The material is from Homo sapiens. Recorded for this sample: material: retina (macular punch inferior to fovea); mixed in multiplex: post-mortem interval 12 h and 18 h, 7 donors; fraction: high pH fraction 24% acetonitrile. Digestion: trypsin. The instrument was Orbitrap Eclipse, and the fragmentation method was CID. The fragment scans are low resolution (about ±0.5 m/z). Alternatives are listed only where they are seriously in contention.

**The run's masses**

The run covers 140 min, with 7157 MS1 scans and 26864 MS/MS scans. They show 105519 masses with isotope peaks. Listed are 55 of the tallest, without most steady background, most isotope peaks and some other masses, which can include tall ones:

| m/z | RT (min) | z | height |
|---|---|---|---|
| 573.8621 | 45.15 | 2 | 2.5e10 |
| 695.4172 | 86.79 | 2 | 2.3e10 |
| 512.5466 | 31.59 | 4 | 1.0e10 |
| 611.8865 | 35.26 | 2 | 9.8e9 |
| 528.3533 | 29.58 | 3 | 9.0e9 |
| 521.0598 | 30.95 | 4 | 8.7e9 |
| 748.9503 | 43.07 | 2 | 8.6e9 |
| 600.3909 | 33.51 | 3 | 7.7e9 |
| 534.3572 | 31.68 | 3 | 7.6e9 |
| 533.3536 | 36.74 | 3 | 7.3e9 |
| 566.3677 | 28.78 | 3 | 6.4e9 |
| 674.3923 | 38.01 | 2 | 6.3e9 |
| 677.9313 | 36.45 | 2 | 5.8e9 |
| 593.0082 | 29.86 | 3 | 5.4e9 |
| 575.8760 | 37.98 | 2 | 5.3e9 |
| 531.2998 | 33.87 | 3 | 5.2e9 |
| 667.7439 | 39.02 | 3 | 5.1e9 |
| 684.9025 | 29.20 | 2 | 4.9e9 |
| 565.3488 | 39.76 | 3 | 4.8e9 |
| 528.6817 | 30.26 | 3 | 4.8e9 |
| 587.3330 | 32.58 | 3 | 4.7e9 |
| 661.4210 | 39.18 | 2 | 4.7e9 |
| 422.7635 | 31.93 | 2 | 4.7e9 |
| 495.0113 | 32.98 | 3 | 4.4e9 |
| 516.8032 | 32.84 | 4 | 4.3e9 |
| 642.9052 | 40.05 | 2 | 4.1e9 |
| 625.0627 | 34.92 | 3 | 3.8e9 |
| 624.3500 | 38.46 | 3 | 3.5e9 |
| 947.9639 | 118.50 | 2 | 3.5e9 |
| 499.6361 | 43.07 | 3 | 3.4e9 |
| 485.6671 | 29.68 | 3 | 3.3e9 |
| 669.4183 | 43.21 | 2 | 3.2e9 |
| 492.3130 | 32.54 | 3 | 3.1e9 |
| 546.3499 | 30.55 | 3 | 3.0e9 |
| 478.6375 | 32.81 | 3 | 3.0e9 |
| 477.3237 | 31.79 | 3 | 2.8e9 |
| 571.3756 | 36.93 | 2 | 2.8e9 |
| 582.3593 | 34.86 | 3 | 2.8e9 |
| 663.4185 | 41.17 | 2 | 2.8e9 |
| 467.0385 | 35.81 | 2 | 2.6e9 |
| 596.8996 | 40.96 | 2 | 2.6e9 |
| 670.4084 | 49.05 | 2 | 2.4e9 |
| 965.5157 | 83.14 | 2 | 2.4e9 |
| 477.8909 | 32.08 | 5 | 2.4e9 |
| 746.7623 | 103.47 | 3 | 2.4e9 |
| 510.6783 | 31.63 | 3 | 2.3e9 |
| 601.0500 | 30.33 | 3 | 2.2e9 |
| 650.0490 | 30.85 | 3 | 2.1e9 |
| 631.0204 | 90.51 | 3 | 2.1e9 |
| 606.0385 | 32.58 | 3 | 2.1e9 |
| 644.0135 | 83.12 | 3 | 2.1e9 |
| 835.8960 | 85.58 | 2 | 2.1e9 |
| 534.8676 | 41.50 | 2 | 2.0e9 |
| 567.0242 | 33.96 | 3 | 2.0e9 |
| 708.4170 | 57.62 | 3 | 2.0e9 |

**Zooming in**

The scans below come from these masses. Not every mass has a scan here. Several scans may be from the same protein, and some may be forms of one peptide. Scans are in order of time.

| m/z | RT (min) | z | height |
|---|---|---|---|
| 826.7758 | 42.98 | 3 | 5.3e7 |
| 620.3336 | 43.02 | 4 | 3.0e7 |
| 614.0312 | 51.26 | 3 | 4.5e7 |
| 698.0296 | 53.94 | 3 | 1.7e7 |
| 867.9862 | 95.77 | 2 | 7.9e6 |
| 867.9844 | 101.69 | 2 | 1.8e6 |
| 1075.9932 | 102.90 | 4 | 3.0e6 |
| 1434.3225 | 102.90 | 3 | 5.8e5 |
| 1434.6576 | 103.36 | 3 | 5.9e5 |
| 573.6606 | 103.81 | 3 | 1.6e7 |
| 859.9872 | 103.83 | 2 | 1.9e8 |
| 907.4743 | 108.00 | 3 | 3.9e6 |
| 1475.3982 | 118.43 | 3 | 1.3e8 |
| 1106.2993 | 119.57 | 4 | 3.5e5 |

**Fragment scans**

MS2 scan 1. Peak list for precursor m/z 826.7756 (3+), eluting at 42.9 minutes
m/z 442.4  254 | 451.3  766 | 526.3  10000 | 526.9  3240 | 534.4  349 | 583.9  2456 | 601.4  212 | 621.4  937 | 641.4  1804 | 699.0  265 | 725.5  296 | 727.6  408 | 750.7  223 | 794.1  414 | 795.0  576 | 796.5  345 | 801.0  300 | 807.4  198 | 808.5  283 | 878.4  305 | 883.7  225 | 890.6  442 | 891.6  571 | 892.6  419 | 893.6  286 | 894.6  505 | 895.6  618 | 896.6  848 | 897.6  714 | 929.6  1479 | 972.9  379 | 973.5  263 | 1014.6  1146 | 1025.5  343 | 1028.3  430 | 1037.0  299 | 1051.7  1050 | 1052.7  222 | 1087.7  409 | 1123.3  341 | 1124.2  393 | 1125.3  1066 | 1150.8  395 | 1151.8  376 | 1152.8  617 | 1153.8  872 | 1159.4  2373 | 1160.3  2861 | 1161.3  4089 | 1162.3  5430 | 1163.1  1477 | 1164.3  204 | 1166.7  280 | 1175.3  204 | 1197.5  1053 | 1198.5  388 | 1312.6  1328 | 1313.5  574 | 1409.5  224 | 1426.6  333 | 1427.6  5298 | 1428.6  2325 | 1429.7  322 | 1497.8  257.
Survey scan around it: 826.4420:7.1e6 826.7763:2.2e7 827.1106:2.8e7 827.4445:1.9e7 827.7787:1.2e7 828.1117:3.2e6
Proposed sequence: (+304.21)-TQSPC(+57.02)FGDDDPAK(+304.21)K(+304.21) (confidence 99%)
Protein: Secernin-1 (SCRN1, Q12765)
Marked peaks:
451.3  y1 +K(+304.21)
883.7  y2 +K(+304.21)
442.4  y2++
1051.7  y4 +PA
526.3  y4++
1166.7  y5 +D
583.9  y5++
641.4  y6++ +D
699.0  y7++ +D
727.6  y8++ +G
801.0  y9++ +F
929.6  y11++ +PC(+57.02)
972.9  y12++ +S
1037.0  y13++ +Q
534.4  b2 +(+304.21)-TQ
621.4  b3 +S
878.4  b5 +PC(+57.02)
1025.5  b6 +F
1197.5  b8 +GD
1312.6  b9 +D
1427.6  b10 +D
1014.6  b13++ +PAK(+304.21)
1409.5  b10-H2O
1052.7  y4 isotope
1198.5  b8 isotope
1313.5  b9 isotope
1428.6  b10 isotope

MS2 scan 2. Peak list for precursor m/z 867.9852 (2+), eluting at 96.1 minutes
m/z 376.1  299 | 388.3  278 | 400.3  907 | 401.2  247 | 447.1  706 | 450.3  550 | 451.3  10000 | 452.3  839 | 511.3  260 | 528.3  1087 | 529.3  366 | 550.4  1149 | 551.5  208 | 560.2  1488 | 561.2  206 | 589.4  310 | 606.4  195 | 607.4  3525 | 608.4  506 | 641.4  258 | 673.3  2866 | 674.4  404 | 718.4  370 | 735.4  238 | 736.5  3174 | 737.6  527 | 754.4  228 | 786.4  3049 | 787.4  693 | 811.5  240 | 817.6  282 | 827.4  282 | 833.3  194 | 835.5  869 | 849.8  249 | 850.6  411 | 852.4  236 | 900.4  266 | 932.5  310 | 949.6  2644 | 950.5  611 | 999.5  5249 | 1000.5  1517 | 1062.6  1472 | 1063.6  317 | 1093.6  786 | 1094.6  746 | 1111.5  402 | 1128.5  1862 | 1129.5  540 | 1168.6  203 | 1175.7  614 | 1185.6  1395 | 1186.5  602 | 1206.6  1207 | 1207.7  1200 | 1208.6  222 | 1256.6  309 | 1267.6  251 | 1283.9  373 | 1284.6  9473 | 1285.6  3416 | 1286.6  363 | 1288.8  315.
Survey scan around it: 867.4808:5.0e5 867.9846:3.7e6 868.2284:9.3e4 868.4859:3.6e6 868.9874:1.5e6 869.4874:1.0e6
Proposed sequence: (+42.01)-M(+15.99)DAALLLNVEGVK(+304.21) (confidence 99%)
Protein: Aryl-hydrocarbon-interacting protein-like 1 (AIPL1, Q9NZN9)
Marked peaks:
451.3  y1 +K(+304.21)
550.4  y2 +V
607.4  y3 +G
736.5  y4 +E
835.5  y5 +V
949.6  y6 +N
1062.6  y7 +L
1175.7  y8 +L
1288.8  y9 +L
376.1  b3 +(+42.01)-M(+15.99)DA
447.1  b4 +A
560.2  b5 +L
673.3  b6 +L
786.4  b7 +L
900.4  b8 +N
999.5  b9 +V
1128.5  b10 +E
1185.6  b11 +G
1284.6  b12 +V
589.4  y3-H2O
718.4  y4-H2O
817.6  y5-H2O
932.5  y6-NH3
1111.5  b10-NH3
1168.6  b11-NH3
1267.6  b12-NH3
452.3  y1 isotope
551.5  y2 isotope
561.2  b5 isotope
608.4  y3 isotope
674.4  b6 isotope
737.6  y4 isotope
787.4  b7 isotope
950.5  y6 isotope
1000.5  b9 isotope
1063.6  y7 isotope
1129.5  b10 isotope
1186.5  b11 isotope
1285.6  b12 isotope

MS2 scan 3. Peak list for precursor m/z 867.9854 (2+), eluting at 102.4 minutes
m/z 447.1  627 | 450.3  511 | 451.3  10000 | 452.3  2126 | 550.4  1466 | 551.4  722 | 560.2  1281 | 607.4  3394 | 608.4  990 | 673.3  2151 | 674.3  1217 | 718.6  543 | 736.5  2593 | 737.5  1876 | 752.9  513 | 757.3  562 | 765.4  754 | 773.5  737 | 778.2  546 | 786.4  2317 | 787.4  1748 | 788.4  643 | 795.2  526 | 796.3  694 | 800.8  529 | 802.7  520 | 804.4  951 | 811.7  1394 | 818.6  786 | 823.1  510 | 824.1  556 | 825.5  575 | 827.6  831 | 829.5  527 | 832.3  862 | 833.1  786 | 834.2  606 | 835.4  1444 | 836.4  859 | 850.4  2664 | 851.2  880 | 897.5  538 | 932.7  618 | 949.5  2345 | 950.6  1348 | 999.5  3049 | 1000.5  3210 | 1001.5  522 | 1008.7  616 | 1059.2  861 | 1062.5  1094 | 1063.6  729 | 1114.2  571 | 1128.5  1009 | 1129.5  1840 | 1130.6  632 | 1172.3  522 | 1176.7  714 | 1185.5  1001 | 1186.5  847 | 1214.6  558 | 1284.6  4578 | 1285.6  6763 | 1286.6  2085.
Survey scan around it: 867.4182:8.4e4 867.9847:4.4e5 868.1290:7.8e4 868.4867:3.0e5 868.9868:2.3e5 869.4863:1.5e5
Same precursor as scan 2, but 6 min later. Shared peaks include scan 2's b12, y1, y2, y3, y4, y5, y6 and y7.
Proposed sequence: (+42.01)-M(+15.99)DAALLLNVEGVK(+304.21) (confidence 99%)
Protein: Aryl-hydrocarbon-interacting protein-like 1 (AIPL1, Q9NZN9)
Marked peaks:
451.3  y1 +K(+304.21)
550.4  y2 +V
607.4  y3 +G
736.5  y4 +E
835.4  y5 +V
949.5  y6 +N
1062.5  y7 +L
773.5  y12++
447.1  b4
560.2  b5 +L
673.3  b6 +L
786.4  b7 +L
999.5  b9 +NV
1128.5  b10 +E
1185.5  b11 +G
1284.6  b12 +V
452.3  y1 isotope
551.4  y2 isotope
608.4  y3 isotope
674.3  b6 isotope
836.4  y5 isotope
950.6  y6 isotope
1063.6  y7 isotope
1186.5  b11 isotope

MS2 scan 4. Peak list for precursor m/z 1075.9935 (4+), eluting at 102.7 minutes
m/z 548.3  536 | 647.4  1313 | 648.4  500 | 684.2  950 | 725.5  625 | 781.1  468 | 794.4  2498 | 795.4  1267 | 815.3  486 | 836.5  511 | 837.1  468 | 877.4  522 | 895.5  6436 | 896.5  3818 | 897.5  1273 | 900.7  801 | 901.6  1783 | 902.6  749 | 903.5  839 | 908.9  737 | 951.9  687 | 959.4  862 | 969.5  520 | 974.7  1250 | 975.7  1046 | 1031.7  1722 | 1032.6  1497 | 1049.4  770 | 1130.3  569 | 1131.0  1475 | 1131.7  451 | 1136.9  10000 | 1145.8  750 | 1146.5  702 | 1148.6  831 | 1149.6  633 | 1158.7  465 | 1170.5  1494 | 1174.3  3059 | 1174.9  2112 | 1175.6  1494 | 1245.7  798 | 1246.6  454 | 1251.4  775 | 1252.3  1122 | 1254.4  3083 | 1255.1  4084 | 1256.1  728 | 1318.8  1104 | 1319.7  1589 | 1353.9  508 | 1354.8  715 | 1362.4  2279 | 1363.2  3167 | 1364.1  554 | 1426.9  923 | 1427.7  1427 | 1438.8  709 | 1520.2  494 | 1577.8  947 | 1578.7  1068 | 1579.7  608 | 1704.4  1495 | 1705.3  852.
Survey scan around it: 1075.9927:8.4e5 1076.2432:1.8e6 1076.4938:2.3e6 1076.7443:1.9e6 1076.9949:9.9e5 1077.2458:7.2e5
Proposed sequence: (+304.21)-GWVFTPGVDDAESEC(+57.02)GLDNFGDFDWVIENHGVEQR (confidence 99%)
Protein: Phosphomevalonate kinase (PMVK, Q15126)
Marked peaks:
684.2  y11++
1031.7  y17++
1145.8  y19++ +LD
1174.3  y20++ +G
1254.4  y21++ +C(+57.02)
836.5  y21+++
1318.8  y22++ +E
1362.4  y23++ +S
1426.9  y24++ +E
1252.3  y33+++
548.3  b2 +(+304.21)-GW
647.4  b3 +V
794.4  b4 +F
895.5  b5 +T
1049.4  b7 +PG
1148.6  b8 +V
1578.7  b12
877.4  b5-H2O
974.7  y16++ or b6-H2O
648.4  b3 isotope
795.4  b4 isotope
896.5  b5 isotope
1149.6  b8 isotope
1579.7  b12 isotope

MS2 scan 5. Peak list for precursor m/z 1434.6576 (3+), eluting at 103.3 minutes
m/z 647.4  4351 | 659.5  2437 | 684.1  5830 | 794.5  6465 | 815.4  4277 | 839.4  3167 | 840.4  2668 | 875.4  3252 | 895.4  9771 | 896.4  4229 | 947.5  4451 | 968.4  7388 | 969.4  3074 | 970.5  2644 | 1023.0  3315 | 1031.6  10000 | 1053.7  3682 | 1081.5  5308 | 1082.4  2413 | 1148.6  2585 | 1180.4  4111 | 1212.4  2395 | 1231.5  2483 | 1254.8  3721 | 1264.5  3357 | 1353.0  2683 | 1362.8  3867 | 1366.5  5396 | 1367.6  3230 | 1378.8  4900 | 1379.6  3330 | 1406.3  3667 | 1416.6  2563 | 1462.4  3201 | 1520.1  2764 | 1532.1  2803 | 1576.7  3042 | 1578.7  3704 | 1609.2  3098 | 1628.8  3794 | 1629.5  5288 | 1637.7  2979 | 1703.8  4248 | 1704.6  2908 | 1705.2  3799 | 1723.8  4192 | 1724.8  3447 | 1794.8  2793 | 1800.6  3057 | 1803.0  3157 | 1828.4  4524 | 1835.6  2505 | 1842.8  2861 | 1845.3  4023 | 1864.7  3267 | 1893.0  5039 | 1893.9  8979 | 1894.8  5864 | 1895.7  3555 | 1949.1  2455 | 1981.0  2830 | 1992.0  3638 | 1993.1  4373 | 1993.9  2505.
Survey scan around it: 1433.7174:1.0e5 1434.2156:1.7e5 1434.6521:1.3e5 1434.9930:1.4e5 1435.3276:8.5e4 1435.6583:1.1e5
Proposed sequence: (+304.21)-GWVFTPGVDDAESEC(+57.02)GLDNFGDFDWVIENHGVEQR isolated at M+1 (confidence 85%)
Protein: Phosphomevalonate kinase (PMVK, Q15126)
Marked peaks:
839.4  y7
968.4  y8 +E
1081.5  y9 +I
1366.5  y11 +WV
1628.8  y13 +FD
1031.6  y17++
1462.4  y25++
1520.1  y26++ +D
1703.8  y30++
647.4  b3 +(+304.21)-GWV
794.5  b4 +F
895.4  b5 +T
1148.6  b8 +PGV
1378.8  b10 +DD
1578.7  b12 +AE
1794.8  b14 +SE
1353.0  y23-H2O++
1637.7  a13
896.4  b5 isotope
969.4  y8 isotope
1082.4  y9 isotope
1367.6  y11 isotope
1379.6  b10 isotope

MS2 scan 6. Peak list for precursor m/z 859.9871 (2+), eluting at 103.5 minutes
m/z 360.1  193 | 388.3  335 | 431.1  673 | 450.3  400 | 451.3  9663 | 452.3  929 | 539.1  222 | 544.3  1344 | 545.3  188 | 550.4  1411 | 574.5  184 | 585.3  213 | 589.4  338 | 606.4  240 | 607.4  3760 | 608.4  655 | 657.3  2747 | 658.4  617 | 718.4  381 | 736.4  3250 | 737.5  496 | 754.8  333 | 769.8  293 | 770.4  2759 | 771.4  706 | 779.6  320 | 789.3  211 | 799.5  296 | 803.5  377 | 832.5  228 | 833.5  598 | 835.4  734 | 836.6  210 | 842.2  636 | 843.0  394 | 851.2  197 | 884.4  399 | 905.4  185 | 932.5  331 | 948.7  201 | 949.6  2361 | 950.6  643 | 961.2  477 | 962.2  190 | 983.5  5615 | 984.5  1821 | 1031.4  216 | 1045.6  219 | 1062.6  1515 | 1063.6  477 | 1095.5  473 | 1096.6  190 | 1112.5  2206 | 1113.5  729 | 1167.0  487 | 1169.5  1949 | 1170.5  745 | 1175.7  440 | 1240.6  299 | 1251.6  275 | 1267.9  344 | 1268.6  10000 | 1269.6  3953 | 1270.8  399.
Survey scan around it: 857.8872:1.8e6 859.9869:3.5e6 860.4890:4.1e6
Compared with scan 2, the neutral mass is about 16.00 Da lighter. Recurring here: that scan's y1, y2, y3, y4, y5, y6, y7 and y8. Moved by the same mass: that scan's b3 to 360.1, b4 to 431.1, b5 to 544.3, b6 to 657.3, b7 to 770.4.
Proposed sequence: (+42.01)-MDAALLLNVEGVK(+304.21) (confidence 99%)
Protein: Aryl-hydrocarbon-interacting protein-like 1 (AIPL1, Q9NZN9)
Marked peaks:
451.3  y1 +K(+304.21)
550.4  y2 +V
607.4  y3 +G
736.4  y4 +E
835.4  y5 +V
949.6  y6 +N
1062.6  y7 +L
1175.7  y8 +L
360.1  b3 +(+42.01)-MDA
431.1  b4 +A
544.3  b5 +L
657.3  b6 +L
770.4  b7 +L
884.4  b8 +N
983.5  b9 +V
1112.5  b10 +E
1169.5  b11 +G
1268.6  b12 +V
589.4  y3-H2O
718.4  y4-H2O
932.5  y6-NH3
1045.6  y7-NH3
1095.5  b10-NH3
1251.6  b12-NH3
1240.6  a12
452.3  y1 isotope
545.3  b5 isotope
608.4  y3 isotope
658.4  b6 isotope
737.5  y4 isotope
771.4  b7 isotope
836.6  y5 isotope
950.6  y6 isotope
984.5  b9 isotope
1063.6  y7 isotope
1096.6  b10-NH3 isotope
1113.5  b10 isotope
1170.5  b11 isotope
1269.6  b12 isotope

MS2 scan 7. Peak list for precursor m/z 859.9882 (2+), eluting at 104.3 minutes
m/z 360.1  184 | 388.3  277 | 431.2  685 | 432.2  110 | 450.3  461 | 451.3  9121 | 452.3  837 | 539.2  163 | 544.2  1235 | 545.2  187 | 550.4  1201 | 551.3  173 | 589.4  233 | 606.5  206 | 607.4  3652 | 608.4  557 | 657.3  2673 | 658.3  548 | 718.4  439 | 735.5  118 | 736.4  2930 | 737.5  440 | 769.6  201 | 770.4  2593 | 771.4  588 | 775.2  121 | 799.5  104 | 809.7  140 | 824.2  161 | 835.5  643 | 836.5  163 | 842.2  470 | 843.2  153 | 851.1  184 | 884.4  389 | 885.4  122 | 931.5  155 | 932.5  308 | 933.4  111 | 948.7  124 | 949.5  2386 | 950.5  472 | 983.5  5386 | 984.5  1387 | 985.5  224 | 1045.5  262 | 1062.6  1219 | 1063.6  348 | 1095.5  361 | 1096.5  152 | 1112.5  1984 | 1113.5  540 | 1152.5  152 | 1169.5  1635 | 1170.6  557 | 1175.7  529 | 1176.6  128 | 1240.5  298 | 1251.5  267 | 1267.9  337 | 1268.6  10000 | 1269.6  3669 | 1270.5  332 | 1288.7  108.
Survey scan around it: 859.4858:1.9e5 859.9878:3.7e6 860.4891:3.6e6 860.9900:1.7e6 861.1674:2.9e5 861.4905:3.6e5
Same precursor as scan 6. The peaks in common include scan 6's y1, y2, y3, y4, y5, y6, y7 and y8.
Proposed sequence: (+42.01)-MDAALLLNVEGVK(+304.21) (confidence 99%)
Protein: Aryl-hydrocarbon-interacting protein-like 1 (AIPL1, Q9NZN9)
Marked peaks:
451.3  y1 +K(+304.21)
550.4  y2 +V
607.4  y3 +G
736.4  y4 +E
835.5  y5 +V
949.5  y6 +N
1062.6  y7 +L
1175.7  y8 +L
431.2  b4
544.2  b5 +L
657.3  b6 +L
770.4  b7 +L
884.4  b8 +N
983.5  b9 +V
1112.5  b10 +E
1169.5  b11 +G
1268.6  b12 +V
589.4  y3-H2O
718.4  y4-H2O
932.5  y6-NH3
1045.5  y7-NH3
1095.5  b10-NH3
1251.5  b12-NH3
1240.5  a12
432.2  b4 isotope
452.3  y1 isotope
545.2  b5 isotope
551.3  y2 isotope
608.4  y3 isotope
658.3  b6 isotope
737.5  y4 isotope
771.4  b7 isotope
836.5  y5 isotope
885.4  b8 isotope
933.4  y6-NH3 isotope
950.5  y6 isotope
984.5  b9 isotope
1063.6  y7 isotope
1096.5  b10-NH3 isotope
1113.5  b10 isotope
1170.6  b11 isotope
1176.6  y8 isotope
1269.6  b12 isotope

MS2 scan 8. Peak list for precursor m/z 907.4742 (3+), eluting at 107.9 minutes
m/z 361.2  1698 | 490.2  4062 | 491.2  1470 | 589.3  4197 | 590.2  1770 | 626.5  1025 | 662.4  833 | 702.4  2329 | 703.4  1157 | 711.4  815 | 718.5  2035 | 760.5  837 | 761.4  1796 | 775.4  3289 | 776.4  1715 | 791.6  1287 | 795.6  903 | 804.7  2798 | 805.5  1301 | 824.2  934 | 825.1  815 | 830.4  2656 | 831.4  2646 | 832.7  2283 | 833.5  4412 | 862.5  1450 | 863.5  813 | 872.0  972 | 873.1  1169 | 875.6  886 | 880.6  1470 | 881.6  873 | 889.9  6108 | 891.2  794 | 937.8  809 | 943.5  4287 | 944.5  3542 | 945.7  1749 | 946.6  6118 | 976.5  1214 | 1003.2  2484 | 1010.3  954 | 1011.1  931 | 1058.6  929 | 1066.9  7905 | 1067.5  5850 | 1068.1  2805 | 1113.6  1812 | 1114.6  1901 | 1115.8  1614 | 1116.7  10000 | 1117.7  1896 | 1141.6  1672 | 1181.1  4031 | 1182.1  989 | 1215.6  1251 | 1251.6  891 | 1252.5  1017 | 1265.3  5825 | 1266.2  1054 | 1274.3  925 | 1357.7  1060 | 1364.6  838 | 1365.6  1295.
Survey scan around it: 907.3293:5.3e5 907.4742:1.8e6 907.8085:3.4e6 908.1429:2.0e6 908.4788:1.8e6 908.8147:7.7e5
Proposed sequence: (+304.21)-ELDLSNN(+0.98)C(+57.02)LGDAGILQLVESVR (confidence 85%) or (+304.21)-ELDLSN(+0.98)NC(+57.02)LGDAGILQLVESVR (confidence 10%)
Protein: Ribonuclease inhibitor (RNH1, P13489)
Marked peaks (best match):
361.2  y3 +SVR
490.2  y4 +E
589.3  y5 +V
702.4  y6 +L
830.4  y7 +Q
943.5  y8 +L
1113.6  y10 +GI
873.1  y16++
662.4  b3 +(+304.21)-ELD
775.4  b4 +L
862.5  b5 +S
976.5  b6 +N
1251.6  b8 +N(+0.98)C(+57.02)
1364.6  b9 +L
804.7  b12++ +GDA
1010.3  b16++
1066.9  b17++ +L
795.6  b12-H2O++
880.6  b14-H2O++
491.2  y4 isotope
590.2  y5 isotope
703.4  y6 isotope
776.4  b4 isotope
863.5  b5 isotope

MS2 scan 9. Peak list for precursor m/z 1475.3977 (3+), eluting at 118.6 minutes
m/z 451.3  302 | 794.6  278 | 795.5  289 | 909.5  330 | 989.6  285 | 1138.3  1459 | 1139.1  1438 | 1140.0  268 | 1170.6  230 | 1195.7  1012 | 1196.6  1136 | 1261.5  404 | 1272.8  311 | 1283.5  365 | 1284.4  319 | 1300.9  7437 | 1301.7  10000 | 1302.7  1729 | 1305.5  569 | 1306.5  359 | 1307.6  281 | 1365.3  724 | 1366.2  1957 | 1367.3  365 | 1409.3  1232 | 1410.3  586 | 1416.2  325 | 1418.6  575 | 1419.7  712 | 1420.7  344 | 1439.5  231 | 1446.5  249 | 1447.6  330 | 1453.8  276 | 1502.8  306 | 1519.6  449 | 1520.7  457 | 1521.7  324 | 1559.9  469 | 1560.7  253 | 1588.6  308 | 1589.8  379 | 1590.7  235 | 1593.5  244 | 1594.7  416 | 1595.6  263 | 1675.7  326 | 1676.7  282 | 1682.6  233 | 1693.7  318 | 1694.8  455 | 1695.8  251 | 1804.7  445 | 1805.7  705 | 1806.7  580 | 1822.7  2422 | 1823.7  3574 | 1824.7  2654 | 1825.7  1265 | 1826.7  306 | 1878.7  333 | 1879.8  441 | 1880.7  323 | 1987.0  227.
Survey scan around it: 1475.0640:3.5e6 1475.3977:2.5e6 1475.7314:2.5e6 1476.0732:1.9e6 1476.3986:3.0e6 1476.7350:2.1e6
Proposed sequence: (+304.21)-QGLEAMEEILTSSEPLDPAEVGDLFYDC(+57.02)VDTEIK(+304.21) isolated at M+2 (confidence 80%) or (+304.21)-Q(+0.98)GLEAMEEILTSSEPLDPAEVGDLFYDC(+57.02)VDTEIK(+304.21) isolated at M+1 (confidence 5%)
Protein: Secernin-1 (SCRN1, Q12765)
Marked peaks (best match):
451.3  y1 +K(+304.21)
909.5  y5
1283.5  y8 +DC(+57.02)V
1446.5  y9 +Y
1593.5  y10 +F
1878.7  y13 +GDL
1138.3  y17++
1195.7  y18++ +D
1365.3  y21++ +EPL
1305.5  b9
1418.6  b10 +L
1519.6  b11 +T
1693.7  b13 +SS
1822.7  b14 +E
1588.6  b12-H2O
1675.7  b13-H2O
1300.9  b22++ or y20++
1284.4  y8 isotope
1306.5  b9 isotope
1520.7  b11 isotope
1879.8  y13 isotope

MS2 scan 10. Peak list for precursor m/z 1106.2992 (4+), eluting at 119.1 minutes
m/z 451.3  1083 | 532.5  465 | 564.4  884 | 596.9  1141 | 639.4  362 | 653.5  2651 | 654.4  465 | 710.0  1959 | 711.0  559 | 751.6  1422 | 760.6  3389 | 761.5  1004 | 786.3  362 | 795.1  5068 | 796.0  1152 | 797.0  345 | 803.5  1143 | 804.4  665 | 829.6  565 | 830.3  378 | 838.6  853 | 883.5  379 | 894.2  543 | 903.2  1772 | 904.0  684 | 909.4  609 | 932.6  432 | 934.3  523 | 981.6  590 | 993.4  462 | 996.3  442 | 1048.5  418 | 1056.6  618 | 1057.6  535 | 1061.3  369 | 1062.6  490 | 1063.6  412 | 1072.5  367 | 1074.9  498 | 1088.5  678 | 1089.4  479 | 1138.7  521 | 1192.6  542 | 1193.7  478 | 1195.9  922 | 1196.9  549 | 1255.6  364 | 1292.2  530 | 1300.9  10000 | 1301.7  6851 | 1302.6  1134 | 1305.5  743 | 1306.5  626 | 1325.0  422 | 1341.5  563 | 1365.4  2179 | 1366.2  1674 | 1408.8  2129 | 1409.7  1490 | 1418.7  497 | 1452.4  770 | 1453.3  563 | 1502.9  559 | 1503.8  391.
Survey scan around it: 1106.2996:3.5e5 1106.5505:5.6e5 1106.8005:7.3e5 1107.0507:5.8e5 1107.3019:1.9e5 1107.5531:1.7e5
Proposed sequence: (+304.21)-QGLEAMEEILTSSEPLDPAEVGDLFYDC(+57.02)VDTEIK(+304.21) (confidence 90%)
Protein: Secernin-1 (SCRN1, Q12765)
Marked peaks:
451.3  y1 +K(+304.21)
564.4  y2 +I
909.4  y5 +DTE
1195.9  y18++
1300.9  y20++ +PL
1365.4  y21++ +E
1408.8  y22++ +S
1452.4  y23++ +S
803.5  b5
934.3  b6 +M
1192.6  b8 +EE
596.9  b8++
1305.5  b9 +I
653.5  b9++
1418.7  b10 +L
710.0  b10++
760.6  b11++ +T
786.3  b5-NH3
804.4  b5 isotope
1193.7  b8 isotope
1306.5  b9 isotope

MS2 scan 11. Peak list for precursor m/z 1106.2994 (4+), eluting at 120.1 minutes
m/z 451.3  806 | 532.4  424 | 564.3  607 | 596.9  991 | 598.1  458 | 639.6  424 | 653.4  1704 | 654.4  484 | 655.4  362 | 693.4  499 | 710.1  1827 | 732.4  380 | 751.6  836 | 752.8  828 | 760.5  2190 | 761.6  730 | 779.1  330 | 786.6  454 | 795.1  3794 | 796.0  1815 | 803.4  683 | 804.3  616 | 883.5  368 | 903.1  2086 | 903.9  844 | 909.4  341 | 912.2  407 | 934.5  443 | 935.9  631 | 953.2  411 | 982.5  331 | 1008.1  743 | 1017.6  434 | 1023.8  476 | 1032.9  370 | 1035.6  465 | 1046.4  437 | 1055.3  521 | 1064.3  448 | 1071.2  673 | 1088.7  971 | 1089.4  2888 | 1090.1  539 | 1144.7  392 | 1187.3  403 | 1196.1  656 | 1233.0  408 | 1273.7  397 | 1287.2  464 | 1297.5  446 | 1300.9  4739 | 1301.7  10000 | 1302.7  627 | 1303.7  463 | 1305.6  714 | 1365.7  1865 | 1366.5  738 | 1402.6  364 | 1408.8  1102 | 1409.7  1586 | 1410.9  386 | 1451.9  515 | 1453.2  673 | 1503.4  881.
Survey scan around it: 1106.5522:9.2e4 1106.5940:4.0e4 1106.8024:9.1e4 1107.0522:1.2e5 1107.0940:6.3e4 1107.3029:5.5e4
Same precursor as scan 10. Recurring here: that scan's b9++, b10++, b11++, y1, y2, y5, y20++ and y22++.
Proposed sequence: (+304.21)-QGLEAMEEILTSSEPLDPAEVGDLFYDC(+57.02)VDTEIK(+304.21) (confidence 90%)
Protein: Secernin-1 (SCRN1, Q12765)
Marked peaks:
451.3  y1 +K(+304.21)
564.3  y2 +I
693.4  y3 +E
909.4  y5 +DT
1089.4  y16++
1300.9  y20++
1408.8  y22++ +SE
732.4  b4
803.4  b5 +A
934.5  b6 +M
596.9  b8++ +EE
1305.6  b9 +I
653.4  b9++
710.1  b10++ +L
760.5  b11++ +T

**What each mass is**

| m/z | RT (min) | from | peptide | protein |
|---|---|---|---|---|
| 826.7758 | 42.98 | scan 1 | (+304.21)-TQSPC(+57.02)FGDDDPAK(+304.21)K(+304.21) | SCRN1 |
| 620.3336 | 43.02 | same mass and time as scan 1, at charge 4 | (+304.21)-TQSPC(+57.02)FGDDDPAK(+304.21)K(+304.21) | SCRN1 |
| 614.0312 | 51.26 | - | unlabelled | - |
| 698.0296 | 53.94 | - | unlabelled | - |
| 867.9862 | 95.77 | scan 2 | (+42.01)-M(+15.99)DAALLLNVEGVK(+304.21) | AIPL1 |
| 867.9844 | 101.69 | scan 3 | (+42.01)-M(+15.99)DAALLLNVEGVK(+304.21) | AIPL1 |
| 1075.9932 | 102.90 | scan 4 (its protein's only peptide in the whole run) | (+304.21)-GWVFTPGVDDAESEC(+57.02)GLDNFGDFDWVIENHGVEQR | PMVK (rests on one peptide) |
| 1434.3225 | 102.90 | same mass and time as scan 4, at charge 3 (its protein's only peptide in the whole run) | (+304.21)-GWVFTPGVDDAESEC(+57.02)GLDNFGDFDWVIENHGVEQR | PMVK (rests on one peptide) |
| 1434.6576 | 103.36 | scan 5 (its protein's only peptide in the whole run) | (+304.21)-GWVFTPGVDDAESEC(+57.02)GLDNFGDFDWVIENHGVEQR isolated at M+1 | PMVK (rests on one peptide) |
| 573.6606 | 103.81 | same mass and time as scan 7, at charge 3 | (+42.01)-MDAALLLNVEGVK(+304.21) | AIPL1 |
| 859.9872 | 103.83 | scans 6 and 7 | (+42.01)-MDAALLLNVEGVK(+304.21) | AIPL1 |
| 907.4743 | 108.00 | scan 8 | (+304.21)-ELDLSNN(+0.98)C(+57.02)LGDAGILQLVESVR (site uncertain) | RNH1 |
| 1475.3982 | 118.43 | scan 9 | (+304.21)-QGLEAMEEILTSSEPLDPAEVGDLFYDC(+57.02)VDTEIK(+304.21) isolated at M+2 (uncertain) | SCRN1 |
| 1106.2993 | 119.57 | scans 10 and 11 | (+304.21)-QGLEAMEEILTSSEPLDPAEVGDLFYDC(+57.02)VDTEIK(+304.21) | SCRN1 |

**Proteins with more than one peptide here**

- Scans 1, 9, 10 and 11: 2 peptides of Secernin-1 (SCRN1, Q12765). These scans cover residues 320-333 and 378-411 of its 414 residues.